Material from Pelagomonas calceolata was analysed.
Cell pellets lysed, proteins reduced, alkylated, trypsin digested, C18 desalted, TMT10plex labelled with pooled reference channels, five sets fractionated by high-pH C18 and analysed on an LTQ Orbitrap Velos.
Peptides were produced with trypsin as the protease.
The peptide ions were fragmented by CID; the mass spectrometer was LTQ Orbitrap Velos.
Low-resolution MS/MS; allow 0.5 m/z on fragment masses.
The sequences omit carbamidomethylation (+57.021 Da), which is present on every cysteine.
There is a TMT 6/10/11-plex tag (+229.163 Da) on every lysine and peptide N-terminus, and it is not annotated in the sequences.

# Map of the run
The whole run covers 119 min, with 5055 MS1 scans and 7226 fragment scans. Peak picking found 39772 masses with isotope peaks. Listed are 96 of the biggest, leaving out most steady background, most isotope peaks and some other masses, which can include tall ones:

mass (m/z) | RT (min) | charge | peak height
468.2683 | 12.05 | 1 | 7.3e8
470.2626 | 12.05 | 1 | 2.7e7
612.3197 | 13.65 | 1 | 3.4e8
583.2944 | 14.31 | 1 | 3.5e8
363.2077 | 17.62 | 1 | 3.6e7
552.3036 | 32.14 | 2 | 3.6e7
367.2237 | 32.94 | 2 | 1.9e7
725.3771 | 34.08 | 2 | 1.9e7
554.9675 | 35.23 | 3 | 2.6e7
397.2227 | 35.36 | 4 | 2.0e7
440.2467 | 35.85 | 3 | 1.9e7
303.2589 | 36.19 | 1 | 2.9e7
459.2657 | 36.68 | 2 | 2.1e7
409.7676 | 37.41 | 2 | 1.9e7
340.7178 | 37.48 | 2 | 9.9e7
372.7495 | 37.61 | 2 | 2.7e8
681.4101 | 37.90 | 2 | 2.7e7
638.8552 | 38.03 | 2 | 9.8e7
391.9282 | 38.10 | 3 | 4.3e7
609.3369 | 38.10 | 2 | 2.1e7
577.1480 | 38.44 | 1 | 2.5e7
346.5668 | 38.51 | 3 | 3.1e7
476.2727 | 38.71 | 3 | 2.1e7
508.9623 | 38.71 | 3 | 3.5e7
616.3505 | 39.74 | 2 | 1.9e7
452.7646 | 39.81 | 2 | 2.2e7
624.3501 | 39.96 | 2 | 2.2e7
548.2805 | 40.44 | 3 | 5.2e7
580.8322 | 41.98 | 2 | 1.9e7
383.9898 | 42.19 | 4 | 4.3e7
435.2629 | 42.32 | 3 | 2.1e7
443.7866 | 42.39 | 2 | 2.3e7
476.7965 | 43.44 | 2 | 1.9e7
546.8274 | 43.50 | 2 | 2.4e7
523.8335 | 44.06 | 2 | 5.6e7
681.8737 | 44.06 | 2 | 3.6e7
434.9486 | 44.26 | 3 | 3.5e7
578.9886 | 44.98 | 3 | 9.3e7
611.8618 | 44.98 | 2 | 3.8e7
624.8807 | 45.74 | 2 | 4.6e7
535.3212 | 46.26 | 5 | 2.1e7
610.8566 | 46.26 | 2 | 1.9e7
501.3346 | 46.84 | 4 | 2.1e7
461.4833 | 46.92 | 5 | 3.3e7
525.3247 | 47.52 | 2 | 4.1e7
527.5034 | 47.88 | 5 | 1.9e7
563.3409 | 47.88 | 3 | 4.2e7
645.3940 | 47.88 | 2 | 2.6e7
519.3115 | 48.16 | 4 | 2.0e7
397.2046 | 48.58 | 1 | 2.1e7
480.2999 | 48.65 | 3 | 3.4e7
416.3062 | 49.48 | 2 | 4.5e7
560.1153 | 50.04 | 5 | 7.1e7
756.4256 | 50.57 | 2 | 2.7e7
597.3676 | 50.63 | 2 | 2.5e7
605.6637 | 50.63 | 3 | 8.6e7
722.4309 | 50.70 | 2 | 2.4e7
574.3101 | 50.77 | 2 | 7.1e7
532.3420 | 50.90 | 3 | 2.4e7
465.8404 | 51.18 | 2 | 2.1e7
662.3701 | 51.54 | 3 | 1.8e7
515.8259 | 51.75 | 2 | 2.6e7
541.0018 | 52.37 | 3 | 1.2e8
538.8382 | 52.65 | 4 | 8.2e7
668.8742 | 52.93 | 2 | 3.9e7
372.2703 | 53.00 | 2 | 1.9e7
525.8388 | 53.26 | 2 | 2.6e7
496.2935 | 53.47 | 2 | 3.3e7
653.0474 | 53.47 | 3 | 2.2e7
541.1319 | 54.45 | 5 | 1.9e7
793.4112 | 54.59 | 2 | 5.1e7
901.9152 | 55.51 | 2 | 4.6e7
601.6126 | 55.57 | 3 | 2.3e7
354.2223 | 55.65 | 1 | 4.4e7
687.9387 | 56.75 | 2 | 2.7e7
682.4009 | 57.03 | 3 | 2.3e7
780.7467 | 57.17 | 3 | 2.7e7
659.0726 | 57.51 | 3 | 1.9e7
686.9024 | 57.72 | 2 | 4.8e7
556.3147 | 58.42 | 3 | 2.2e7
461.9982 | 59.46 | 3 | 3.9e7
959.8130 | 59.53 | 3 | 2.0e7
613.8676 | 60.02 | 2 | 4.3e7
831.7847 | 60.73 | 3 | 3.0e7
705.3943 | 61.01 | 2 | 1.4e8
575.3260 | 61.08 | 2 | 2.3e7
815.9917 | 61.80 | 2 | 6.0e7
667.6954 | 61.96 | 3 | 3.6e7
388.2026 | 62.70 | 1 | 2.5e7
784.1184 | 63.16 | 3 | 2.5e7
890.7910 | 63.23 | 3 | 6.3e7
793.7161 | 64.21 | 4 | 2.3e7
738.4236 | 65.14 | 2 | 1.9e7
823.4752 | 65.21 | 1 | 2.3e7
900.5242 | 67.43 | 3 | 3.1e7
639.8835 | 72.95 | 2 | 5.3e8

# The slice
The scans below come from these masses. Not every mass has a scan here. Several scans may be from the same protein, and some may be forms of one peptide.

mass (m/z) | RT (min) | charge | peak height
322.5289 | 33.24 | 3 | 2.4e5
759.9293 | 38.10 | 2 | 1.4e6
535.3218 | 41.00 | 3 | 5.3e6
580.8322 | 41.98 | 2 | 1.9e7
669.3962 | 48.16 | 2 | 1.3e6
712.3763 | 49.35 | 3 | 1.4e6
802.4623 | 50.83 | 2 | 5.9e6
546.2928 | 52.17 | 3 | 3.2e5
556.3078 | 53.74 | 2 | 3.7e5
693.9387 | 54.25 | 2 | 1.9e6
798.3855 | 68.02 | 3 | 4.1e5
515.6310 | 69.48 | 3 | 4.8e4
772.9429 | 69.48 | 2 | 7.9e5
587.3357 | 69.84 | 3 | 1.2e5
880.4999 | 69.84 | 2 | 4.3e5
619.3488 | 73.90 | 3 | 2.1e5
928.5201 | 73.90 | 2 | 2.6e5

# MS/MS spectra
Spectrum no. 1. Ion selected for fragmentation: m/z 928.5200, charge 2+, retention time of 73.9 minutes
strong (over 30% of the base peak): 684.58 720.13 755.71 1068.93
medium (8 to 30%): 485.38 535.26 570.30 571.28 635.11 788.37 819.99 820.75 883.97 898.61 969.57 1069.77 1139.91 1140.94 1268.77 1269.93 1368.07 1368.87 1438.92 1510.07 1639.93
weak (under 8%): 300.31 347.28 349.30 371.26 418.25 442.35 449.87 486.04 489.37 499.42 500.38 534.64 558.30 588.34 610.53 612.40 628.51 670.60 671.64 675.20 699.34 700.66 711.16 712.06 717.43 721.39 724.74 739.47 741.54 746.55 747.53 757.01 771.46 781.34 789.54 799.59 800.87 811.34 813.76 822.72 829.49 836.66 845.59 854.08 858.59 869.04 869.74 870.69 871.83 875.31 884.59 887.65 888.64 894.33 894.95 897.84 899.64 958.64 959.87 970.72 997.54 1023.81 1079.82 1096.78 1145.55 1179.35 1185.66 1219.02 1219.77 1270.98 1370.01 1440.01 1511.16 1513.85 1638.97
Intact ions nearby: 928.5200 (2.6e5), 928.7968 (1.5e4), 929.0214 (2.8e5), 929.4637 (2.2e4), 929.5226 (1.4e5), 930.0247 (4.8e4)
ID: LTNLQVAVAEVAAEQA (99%)
Fragment ions:
- 347.28: y3+
- 418.25: y4+
- 489.37: y5+
- 588.34: y6+
- 717.43: y7+
- 788.37: y8+
- 887.65: y9+
- 958.64: y10+
- 1185.66: y12+
- 1513.85: y15+
- 558.30: b3+
- 671.64: b4+
- 799.59: b5+
- 898.61: b6+
- 969.57: b7+
- 1068.93: b8+
- 1139.91: b9+
- 1268.77: b10+
- 1368.07: b11+
- 1438.92: b12+
- 1510.07: b13+
- 1638.97: b14+
- 570.30: y6-H2O+
- 699.34: y7-H2O+
- 571.28: y6-H2O+ M+1
- 789.54: y8+ M+1
- 888.64: y9+ M+1
- 899.64: b6+ M+1
- 970.72: b7+ M+1
- 1069.77: b8+ M+1
- 1140.94: b9+ M+1
- 1269.93: b10+ M+1
- 1368.87: b11+ M+1
- 1440.01: b12+ M+1
- 1511.16: b13+ M+1
- 1639.93: b14+ M+1

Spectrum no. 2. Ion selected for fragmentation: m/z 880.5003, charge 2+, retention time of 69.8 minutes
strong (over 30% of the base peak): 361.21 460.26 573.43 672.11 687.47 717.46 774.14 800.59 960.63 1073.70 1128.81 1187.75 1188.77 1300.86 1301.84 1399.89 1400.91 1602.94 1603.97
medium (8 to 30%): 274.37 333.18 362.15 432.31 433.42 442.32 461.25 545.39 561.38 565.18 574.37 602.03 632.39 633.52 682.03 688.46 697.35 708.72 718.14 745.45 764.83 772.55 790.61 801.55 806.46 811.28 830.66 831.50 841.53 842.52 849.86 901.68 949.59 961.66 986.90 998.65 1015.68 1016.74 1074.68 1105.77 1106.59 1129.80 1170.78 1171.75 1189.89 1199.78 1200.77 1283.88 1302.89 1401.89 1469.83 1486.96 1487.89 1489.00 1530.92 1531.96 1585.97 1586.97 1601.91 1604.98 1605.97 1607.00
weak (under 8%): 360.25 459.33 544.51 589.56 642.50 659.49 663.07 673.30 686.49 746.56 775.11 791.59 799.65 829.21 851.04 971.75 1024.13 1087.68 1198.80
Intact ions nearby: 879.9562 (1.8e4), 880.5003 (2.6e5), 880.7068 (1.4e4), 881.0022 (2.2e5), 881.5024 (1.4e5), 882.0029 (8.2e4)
ID: MVLNLTNLATGEVR (99%)
Fragment ions:
- 274.37: y2+
- 460.26: y4+
- 561.38: y5+
- 632.39: y6+
- 745.45: y7+
- 960.63: y9+
- 1073.70: y10+
- 1187.75: y11+
- 1300.86: y12+
- 1399.89: y13+
- 361.21: b1+
- 573.43: b3+
- 687.47: b4+
- 800.59: b5+
- 901.68: b6+
- 1015.68: b7+
- 1128.81: b8+
- 1199.78: b9+
- 1486.96: b12+
- 1585.97: b13+
- 544.51: y5-NH3+
- 841.53: y8-H2O+
- 842.52: y8-NH3+
- 998.65: b7-NH3+
- 1469.83: b12-NH3+
- 432.31: a2+
- 545.39: a3+
- 659.49: a4+
- 772.55: a5+
- 442.32: b2-H2O+ or y4-H2O+
- 1283.88: b10-NH3+ or y12-NH3+
- 362.15: b1+ M+1
- 461.25: y4+ M+1
- 574.37: b3+ M+1
- 633.52: y6+ M+1
- 688.46: b4+ M+1
- 746.56: y7+ M+1
- 801.55: b5+ M+1
- 961.66: y9+ M+1
- 1016.74: b7+ M+1
- 1074.68: y10+ M+1
- 1129.80: b8+ M+1
- 1188.77: y11+ M+1
- 1200.77: b9+ M+1
- 1301.84: y12+ M+1
- 1400.91: y13+ M+1
- 1487.89: b12+ M+1
- 1586.97: b13+ M+1

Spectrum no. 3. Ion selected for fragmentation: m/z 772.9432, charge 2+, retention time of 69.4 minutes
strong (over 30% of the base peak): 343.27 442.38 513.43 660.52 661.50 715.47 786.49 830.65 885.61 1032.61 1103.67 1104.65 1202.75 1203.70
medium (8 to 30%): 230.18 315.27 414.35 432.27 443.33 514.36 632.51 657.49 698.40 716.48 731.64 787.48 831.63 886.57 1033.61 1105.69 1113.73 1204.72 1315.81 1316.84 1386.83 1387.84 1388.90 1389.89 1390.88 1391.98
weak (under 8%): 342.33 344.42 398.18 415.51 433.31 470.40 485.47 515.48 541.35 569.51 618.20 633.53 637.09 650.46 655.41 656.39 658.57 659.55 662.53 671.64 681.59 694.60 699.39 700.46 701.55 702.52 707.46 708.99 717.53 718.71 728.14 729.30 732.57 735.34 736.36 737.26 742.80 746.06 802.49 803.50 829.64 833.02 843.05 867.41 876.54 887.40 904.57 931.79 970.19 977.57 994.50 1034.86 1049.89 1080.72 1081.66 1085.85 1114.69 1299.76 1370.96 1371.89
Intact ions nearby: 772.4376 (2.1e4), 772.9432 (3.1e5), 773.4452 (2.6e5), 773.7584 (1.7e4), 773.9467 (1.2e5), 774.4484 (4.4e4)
ID: LVAFVAPGEWAR (99%)
Fragment ions:
- 432.27: y3+
- 715.47: y6+
- 786.49: y7+
- 885.61: y8+
- 1032.61: y9+
- 1103.67: y10+
- 1202.75: y11+
- 343.27: b1+
- 442.38: b2+
- 513.43: b3+
- 660.52: b4+
- 830.65: b6+
- 1113.73: b9+
- 1299.76: b10+
- 1370.96: b11+
- 698.40: y6-NH3+
- 315.27: a1+
- 485.47: a3+
- 632.51: a4+
- 731.64: a5+
- 414.35: y3-H2O+ or a2+
- 433.31: y3+ M+1
- 514.36: b3+ M+1
- 661.50: b4+ M+1
- 699.39: y6-NH3+ M+1
- 716.48: y6+ M+1
- 787.48: y7+ M+1
- 831.63: b6+ M+1
- 886.57: y8+ M+1
- 1033.61: y9+ M+1
- 1104.65: y10+ M+1
- 1114.69: b9+ M+1
- 1203.70: y11+ M+1
- 1371.89: b11+ M+1

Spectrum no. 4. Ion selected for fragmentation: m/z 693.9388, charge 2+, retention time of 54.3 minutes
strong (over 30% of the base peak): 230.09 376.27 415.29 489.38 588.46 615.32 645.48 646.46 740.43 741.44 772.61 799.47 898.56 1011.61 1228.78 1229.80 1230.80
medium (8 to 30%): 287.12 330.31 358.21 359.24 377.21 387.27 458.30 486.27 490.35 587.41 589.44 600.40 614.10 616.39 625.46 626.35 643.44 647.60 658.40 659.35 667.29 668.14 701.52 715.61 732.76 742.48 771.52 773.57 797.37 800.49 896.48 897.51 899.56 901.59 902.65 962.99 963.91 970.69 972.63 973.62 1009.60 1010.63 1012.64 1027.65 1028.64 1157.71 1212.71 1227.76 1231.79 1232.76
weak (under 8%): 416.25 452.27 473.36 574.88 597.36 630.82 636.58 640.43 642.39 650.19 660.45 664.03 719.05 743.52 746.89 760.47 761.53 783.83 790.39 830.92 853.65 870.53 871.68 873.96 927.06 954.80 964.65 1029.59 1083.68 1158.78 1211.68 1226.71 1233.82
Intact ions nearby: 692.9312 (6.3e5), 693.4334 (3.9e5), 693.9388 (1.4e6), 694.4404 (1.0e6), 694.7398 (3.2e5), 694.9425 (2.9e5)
ID: GQAEALVLK (99%)
Fragment ions:
- 376.27: y1+
- 489.38: y2+
- 588.46: y3+
- 701.52: y4+
- 772.61: y5+
- 901.59: y6+
- 972.63: y7+
- 287.12: b1+
- 415.29: b2+
- 486.27: b3+
- 615.32: b4+
- 799.47: b6+
- 898.56: b7+
- 1011.61: b8+
- 358.21: y1-H2O+
- 1083.68: y8-NH3+
- 597.36: b4-H2O+
- 387.27: a2+
- 458.30: a3+
- 658.40: a5+
- 771.52: a6+
- 870.53: a7+
- 377.21: y1+ M+1
- 416.25: b2+ M+1
- 490.35: y2+ M+1
- 589.44: y3+ M+1
- 616.39: b4+ M+1
- 773.57: y5+ M+1
- 800.49: b6+ M+1
- 899.56: b7+ M+1
- 902.65: y6+ M+1
- 973.62: y7+ M+1
- 1012.64: b8+ M+1

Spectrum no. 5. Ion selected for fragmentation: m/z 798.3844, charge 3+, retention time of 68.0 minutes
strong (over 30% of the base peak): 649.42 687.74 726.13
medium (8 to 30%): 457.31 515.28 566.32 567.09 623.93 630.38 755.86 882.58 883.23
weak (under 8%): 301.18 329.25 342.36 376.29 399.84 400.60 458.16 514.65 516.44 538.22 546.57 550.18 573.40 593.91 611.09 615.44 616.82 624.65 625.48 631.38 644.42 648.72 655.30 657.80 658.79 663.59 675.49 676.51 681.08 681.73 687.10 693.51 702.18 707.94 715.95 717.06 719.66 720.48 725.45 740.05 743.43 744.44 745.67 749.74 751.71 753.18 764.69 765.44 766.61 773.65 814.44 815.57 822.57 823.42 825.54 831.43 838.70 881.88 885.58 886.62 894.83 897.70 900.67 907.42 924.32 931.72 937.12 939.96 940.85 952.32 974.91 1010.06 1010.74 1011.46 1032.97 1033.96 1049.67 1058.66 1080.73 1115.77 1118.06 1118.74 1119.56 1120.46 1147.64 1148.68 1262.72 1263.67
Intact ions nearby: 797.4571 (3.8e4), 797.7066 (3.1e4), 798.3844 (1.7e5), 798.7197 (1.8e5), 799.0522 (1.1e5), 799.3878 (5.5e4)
ID: VADDLAAFDDALRARDDDAE (95%)
Fragment ions:
- 566.32: y10++
- 623.93: y11++
- 882.58: y16++
- 939.96: y17++
- 1032.97: y19++
- 329.25: b1+
- 515.28: b3+
- 630.38: b4+
- 743.43: b5+
- 814.44: b6+
- 885.58: b7+
- 1147.64: b9+
- 1262.72: b10+
- 649.42: b16+++
- 687.74: b17+++
- 726.13: b18+++
- 725.45: b5-H2O+
- 516.44: b3+ M+1
- 631.38: b4+ M+1
- 744.44: b5+ M+1
- 815.57: b6+ M+1
- 886.62: b7+ M+1
- 1148.68: b9+ M+1
- 1263.67: b10+ M+1

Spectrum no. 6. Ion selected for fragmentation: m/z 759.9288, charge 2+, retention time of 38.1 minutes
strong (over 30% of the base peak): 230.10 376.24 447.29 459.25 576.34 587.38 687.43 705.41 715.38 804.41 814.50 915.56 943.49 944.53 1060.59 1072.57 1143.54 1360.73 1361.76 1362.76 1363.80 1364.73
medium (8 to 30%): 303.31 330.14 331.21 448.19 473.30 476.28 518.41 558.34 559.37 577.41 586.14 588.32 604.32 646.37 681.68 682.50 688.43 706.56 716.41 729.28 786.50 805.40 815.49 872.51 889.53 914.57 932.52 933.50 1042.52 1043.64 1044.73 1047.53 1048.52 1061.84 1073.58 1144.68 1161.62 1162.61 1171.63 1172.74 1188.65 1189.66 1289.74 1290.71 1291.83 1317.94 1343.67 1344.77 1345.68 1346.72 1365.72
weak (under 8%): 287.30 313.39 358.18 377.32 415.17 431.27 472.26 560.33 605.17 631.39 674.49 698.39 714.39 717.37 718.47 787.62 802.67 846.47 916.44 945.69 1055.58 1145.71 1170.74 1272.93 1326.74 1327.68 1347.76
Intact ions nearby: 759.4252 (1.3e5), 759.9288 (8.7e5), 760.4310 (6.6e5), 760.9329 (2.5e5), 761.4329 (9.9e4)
ID: TQQQVEEAK (99%)
Fragment ions:
- 376.24: y1+
- 447.29: y2+
- 576.34: y3+
- 705.41: y4+
- 804.41: y5+
- 932.52: y6+
- 1060.59: y7+
- 1188.65: y8+
- 331.21: b1+
- 459.25: b2+
- 587.38: b3+
- 715.38: b4+
- 814.50: b5+
- 943.49: b6+
- 1072.57: b7+
- 1143.54: b8+
- 358.18: y1-H2O+
- 558.34: y3-H2O+
- 1042.52: y7-H2O+
- 1170.74: y8-H2O+
- 1171.63: y8-NH3+
- 698.39: b4-NH3+
- 1055.58: b7-NH3+
- 303.31: a1+
- 431.27: a2+
- 559.37: a3+
- 786.50: a5+ or y5-H2O+
- 377.32: y1+ M+1
- 448.19: y2+ M+1
- 577.41: y3+ M+1
- 588.32: b3+ M+1
- 706.56: y4+ M+1
- 716.41: b4+ M+1
- 805.40: y5+ M+1
- 815.49: b5+ M+1
- 933.50: y6+ M+1
- 944.53: b6+ M+1
- 1073.58: b7+ M+1
- 1144.68: b8+ M+1
- 1172.74: y8-NH3+ M+1
- 1189.66: y8+ M+1

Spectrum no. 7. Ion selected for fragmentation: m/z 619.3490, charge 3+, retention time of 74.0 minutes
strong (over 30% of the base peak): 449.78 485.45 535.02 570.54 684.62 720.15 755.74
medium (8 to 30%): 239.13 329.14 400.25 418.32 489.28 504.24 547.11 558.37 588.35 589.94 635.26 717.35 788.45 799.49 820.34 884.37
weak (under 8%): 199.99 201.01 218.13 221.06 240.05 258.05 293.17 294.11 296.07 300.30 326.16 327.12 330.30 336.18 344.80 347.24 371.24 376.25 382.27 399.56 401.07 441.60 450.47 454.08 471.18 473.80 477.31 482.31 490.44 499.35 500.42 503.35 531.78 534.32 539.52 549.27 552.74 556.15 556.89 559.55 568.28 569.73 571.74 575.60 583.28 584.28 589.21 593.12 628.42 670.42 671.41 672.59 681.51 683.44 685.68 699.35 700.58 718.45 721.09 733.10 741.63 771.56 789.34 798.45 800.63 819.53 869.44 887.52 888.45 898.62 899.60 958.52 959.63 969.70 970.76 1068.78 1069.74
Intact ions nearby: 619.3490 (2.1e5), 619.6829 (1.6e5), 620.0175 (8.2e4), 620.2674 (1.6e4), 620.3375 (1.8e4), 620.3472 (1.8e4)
Same neutral mass as scan 1, at another charge and at about the same time. The peaks in common include that scan's y3+, y4+, y5+, y6+, y7+, y8+, y9+ and y10+.
ID: LTNLQVAVAEVAAEQA (99%)
Fragment ions:
- 218.13: y2+
- 347.24: y3+
- 418.32: y4+
- 489.28: y5+
- 588.35: y6+
- 717.35: y7+
- 788.45: y8+
- 887.52: y9+
- 958.52: y10+
- 558.37: b3+
- 671.41: b4+
- 799.49: b5+
- 898.62: b6+
- 449.78: b6++
- 969.70: b7+
- 485.45: b7++
- 1068.78: b8+
- 535.02: b8++
- 570.54: b9++
- 635.26: b10++
- 684.62: b11++
- 720.15: b12++
- 755.74: b13++
- 820.34: b14++
- 884.37: b15++
- 329.14: y3-H2O+
- 699.35: y7-H2O+
- 400.25: y4-H2O+ or b5++
- 490.44: y5+ M+1
- 559.55: b3+ M+1
- 589.21: y6+ M+1
- 672.59: b4+ M+1
- 718.45: y7+ M+1
- 789.34: y8+ M+1
- 800.63: b5+ M+1
- 888.45: y9+ M+1
- 899.60: b6+ M+1
- 959.63: y10+ M+1
- 970.76: b7+ M+1
- 1069.74: b8+ M+1

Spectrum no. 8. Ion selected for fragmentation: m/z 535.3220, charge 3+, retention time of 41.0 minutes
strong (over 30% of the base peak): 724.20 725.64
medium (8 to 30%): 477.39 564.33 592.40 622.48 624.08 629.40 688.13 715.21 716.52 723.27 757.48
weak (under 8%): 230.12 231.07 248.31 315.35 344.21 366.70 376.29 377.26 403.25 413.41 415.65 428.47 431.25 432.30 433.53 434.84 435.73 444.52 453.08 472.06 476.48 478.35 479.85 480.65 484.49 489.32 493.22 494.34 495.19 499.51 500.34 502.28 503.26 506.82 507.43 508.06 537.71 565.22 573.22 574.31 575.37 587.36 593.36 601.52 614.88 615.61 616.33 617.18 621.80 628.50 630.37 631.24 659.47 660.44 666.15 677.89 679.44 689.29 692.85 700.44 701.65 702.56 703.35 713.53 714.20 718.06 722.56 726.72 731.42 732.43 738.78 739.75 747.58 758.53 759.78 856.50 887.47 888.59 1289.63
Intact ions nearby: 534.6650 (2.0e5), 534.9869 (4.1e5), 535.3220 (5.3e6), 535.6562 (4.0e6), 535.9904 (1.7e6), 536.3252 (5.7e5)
ID: GGSVVAGVRDTK (99%)
Fragment ions:
- 376.29: y1+
- 477.39: y2+
- 592.40: y3+
- 659.47: y11++
- 431.25: b3+
- 629.40: b5+
- 700.44: b6+
- 757.48: b7+
- 506.82: b9++
- 564.33: b10++
- 614.88: b11++
- 574.31: y3-H2O+
- 731.42: y4-NH3+
- 377.26: y1+ M+1
- 432.30: b3+ M+1
- 478.35: y2+ M+1
- 575.37: y3-H2O+ M+1
- 593.36: y3+ M+1
- 630.37: b5+ M+1
- 732.43: y4-NH3+ M+1
- 758.53: b7+ M+1

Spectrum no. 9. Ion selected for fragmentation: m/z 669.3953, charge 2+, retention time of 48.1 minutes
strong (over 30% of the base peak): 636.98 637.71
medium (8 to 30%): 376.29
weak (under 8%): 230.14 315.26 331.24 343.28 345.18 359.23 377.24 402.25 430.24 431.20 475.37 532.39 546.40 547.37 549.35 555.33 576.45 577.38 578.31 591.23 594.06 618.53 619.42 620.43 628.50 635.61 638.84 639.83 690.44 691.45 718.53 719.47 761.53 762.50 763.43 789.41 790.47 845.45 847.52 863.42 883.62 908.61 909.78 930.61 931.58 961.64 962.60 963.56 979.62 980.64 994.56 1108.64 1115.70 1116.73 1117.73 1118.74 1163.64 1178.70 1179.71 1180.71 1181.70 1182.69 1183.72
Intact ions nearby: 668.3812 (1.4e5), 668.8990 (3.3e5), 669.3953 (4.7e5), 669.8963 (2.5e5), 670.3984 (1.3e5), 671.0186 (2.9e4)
ID: EAFANTVK (99%)
Fragment ions:
- 376.29: y1+
- 475.37: y2+
- 576.45: y3+
- 690.44: y4+
- 761.53: y5+
- 908.61: y6+
- 979.62: y7+
- 359.23: b1+
- 430.24: b2+
- 577.38: b3+
- 863.42: b6+
- 331.24: a1+
- 377.24: y1+ M+1
- 431.20: b2+ M+1
- 578.31: b3+ M+1
- 691.45: y4+ M+1
- 909.78: y6+ M+1
- 980.64: y7+ M+1

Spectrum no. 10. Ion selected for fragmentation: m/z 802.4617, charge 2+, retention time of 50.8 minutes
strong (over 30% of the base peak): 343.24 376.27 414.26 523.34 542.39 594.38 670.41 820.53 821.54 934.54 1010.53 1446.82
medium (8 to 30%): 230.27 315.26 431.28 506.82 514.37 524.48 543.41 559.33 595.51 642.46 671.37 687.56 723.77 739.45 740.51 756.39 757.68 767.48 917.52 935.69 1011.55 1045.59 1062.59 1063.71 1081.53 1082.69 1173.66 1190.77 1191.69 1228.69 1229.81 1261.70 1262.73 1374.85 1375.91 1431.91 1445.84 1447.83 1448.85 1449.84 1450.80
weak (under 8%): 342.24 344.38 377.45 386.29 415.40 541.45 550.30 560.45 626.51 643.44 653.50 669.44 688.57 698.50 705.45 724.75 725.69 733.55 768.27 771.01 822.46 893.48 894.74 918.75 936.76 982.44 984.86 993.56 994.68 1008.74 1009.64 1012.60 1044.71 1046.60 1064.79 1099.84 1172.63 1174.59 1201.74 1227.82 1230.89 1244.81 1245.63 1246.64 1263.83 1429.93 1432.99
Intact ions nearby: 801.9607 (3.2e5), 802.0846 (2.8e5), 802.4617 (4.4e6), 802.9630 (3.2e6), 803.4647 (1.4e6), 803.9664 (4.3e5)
ID: LAQQNPEAFK (99%)
Fragment ions:
- 376.27: y1+
- 523.34: y2+
- 594.38: y3+
- 820.53: y5+
- 934.54: y6+
- 1062.59: y7+
- 1190.77: y8+
- 1261.70: y9+
- 343.24: b1+
- 414.26: b2+
- 542.39: b3+
- 670.41: b4+
- 1010.53: b7+
- 1081.53: b8+
- 1228.69: b9+
- 705.45: y4-H2O+
- 917.52: y6-NH3+
- 1045.59: y7-NH3+
- 1172.63: y8-H2O+
- 1173.66: y8-NH3+
- 653.50: b4-NH3+
- 767.48: b5-NH3+
- 993.56: b7-NH3+
- 315.26: a1+
- 386.29: a2+
- 514.37: a3+
- 642.46: a4+
- 377.45: y1+ M+1
- 415.40: b2+ M+1
- 524.48: y2+ M+1
- 543.41: b3+ M+1
- 595.51: y3+ M+1
- 671.37: b4+ M+1
- 821.54: y5+ M+1
- 935.69: y6+ M+1
- 994.68: b7-NH3+ M+1
- 1011.55: b7+ M+1
- 1046.60: y7-NH3+ M+1
- 1063.71: y7+ M+1
- 1082.69: b8+ M+1
- 1174.59: y8-NH3+ M+1
- 1191.69: y8+ M+1
- 1229.81: b9+ M+1
- 1262.73: y9+ M+1

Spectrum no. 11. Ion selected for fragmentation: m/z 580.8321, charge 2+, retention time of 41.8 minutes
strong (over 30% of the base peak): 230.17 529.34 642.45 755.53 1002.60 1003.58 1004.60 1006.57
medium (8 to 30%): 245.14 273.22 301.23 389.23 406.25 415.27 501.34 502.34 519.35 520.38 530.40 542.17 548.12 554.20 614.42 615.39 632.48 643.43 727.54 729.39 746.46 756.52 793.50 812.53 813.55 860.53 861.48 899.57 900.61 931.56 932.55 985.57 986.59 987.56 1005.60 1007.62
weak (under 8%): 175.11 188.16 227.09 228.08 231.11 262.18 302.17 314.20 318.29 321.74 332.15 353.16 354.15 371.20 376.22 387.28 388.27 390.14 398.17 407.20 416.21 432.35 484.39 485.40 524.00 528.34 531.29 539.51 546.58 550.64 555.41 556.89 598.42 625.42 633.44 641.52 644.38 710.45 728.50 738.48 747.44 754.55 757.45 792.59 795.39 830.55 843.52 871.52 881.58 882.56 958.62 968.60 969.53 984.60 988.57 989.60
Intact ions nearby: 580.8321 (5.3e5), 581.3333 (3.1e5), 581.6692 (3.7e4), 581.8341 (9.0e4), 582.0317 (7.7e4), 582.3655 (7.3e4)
ID: ANNLIGSSR (99%)
Fragment ions:
- 175.11: y1+
- 262.18: y2+
- 406.25: y4+
- 519.35: y5+
- 632.48: y6+
- 746.46: y7+
- 860.53: y8+
- 301.23: b1+
- 415.27: b2+
- 529.34: b3+
- 642.45: b4+
- 755.53: b5+
- 812.53: b6+
- 899.57: b7+
- 986.59: b8+
- 245.14: y2-NH3+
- 332.15: y3-NH3+
- 389.23: y4-NH3+
- 729.39: y7-NH3+
- 843.52: y8-NH3+
- 398.17: b2-NH3+
- 625.42: b4-NH3+
- 738.48: b5-NH3+
- 881.58: b7-H2O+
- 968.60: b8-H2O+
- 273.22: a1+
- 387.28: a2+
- 727.54: a5+
- 871.52: a7+
- 958.62: a8+
- 501.34: a3+ or y5-H2O+
- 614.42: y6-H2O+ or a4+
- 390.14: y4-NH3+ M+1
- 407.20: y4+ M+1
- 416.21: b2+ M+1
- 530.40: b3+ M+1
- 633.44: y6+ M+1
- 643.43: b4+ M+1
- 747.44: y7+ M+1
- 756.52: b5+ M+1
- 813.55: b6+ M+1
- 861.48: y8+ M+1
- 900.61: b7+ M+1
- 987.56: b8+ M+1

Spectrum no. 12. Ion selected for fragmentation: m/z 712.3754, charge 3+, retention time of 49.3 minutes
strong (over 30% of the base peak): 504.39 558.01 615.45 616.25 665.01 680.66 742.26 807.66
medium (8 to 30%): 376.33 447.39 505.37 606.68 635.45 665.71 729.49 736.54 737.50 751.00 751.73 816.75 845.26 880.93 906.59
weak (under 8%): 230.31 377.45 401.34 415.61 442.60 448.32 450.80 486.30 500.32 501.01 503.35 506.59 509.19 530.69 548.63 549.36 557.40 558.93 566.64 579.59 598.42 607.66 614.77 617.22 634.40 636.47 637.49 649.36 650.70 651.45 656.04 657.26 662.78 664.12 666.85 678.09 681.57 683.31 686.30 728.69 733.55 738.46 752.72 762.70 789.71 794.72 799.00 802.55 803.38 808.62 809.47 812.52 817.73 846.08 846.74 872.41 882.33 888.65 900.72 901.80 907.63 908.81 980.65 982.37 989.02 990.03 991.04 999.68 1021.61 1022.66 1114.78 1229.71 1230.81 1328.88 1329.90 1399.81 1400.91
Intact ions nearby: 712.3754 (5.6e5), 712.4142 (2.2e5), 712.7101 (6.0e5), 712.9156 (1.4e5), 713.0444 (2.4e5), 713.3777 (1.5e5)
ID: ARENEAVDDVATMGAK (99%)
Fragment ions:
- 376.33: y1+
- 447.39: y2+
- 504.39: y3+
- 635.45: y4+
- 736.54: y5+
- 807.66: y6+
- 906.59: y7+
- 1021.61: y8+
- 450.80: b6++
- 500.32: b7++
- 558.01: b8++
- 1229.71: b9+
- 615.45: b9++
- 1328.88: b10+
- 665.01: b10++
- 1399.81: b11+
- 751.00: b12++
- 816.75: b13++
- 845.26: b14++
- 486.30: y3-H2O+
- 888.65: y7-H2O+
- 656.04: b10-H2O++
- 377.45: y1+ M+1
- 448.32: y2+ M+1
- 505.37: y3+ M+1
- 636.47: y4+ M+1
- 737.50: y5+ M+1
- 808.62: y6+ M+1
- 907.63: y7+ M+1
- 1022.66: y8+ M+1
- 1230.81: b9+ M+1
- 1329.90: b10+ M+1
- 1400.91: b11+ M+1

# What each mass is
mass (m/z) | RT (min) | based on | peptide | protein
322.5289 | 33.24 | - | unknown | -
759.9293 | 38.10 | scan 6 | TQQQVEEAK | Band 7 domain-containing protein (A0A7S3ZP35)
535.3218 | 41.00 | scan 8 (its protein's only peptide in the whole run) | GGSVVAGVRDTK | NAD(P)-binding domain-containing protein (A0A7S3ZL91) (rests on one peptide)
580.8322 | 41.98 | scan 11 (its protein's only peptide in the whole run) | ANNLIGSSR | Ribosomal protein L15 (A0A8J2X0T5) (rests on one peptide)
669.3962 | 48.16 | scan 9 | EAFANTVK | Band 7 domain-containing protein (A0A7S3ZP35)
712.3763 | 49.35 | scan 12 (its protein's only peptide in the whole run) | ARENEAVDDVATMGAK | Sulfatase-modifying factor enzyme domain-containing protein (A0A8J2S4D9) (rests on one peptide)
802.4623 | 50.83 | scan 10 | LAQQNPEAFK | STI1 domain-containing protein (A0A8J2SHT3)
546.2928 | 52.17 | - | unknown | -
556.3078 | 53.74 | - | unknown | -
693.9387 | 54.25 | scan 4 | GQAEALVLK | Band 7 domain-containing protein (A0A7S3ZP35)
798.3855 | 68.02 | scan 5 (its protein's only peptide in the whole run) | VADDLAAFDDALRARDDDAE | Uncharacterized protein (A0A7S3ZQS2) (rests on one peptide)
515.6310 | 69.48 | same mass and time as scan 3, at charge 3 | LVAFVAPGEWAR | histidine--tRNA ligase (A0A8J2S4E3)
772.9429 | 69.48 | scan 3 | LVAFVAPGEWAR | histidine--tRNA ligase (A0A8J2S4E3)
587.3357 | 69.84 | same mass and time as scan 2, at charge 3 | MVLNLTNLATGEVR | histidine--tRNA ligase (A0A8J2S4E3)
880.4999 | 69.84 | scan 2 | MVLNLTNLATGEVR | histidine--tRNA ligase (A0A8J2S4E3)
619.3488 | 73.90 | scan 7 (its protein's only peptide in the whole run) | LTNLQVAVAEVAAEQA | Ig-like domain-containing protein (A0A8J2S6T7) (rests on one peptide)
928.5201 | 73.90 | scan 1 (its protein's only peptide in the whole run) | LTNLQVAVAEVAAEQA | Ig-like domain-containing protein (A0A8J2S6T7) (rests on one peptide)

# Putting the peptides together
- Scans 2 and 3: 2 peptides of histidine--tRNA ligase (PECAL_1P04300, A0A8J2S4E3). These scans cover residues 177-190 and 489-500 of its 584 residues.
- Scans 4, 6 and 9: 3 peptides of Band 7 domain-containing protein (PCAL00307_LOCUS4880, A0A7S3ZP35). These scans cover residues 136-143, 298-306 and 378-386 of its 471 residues.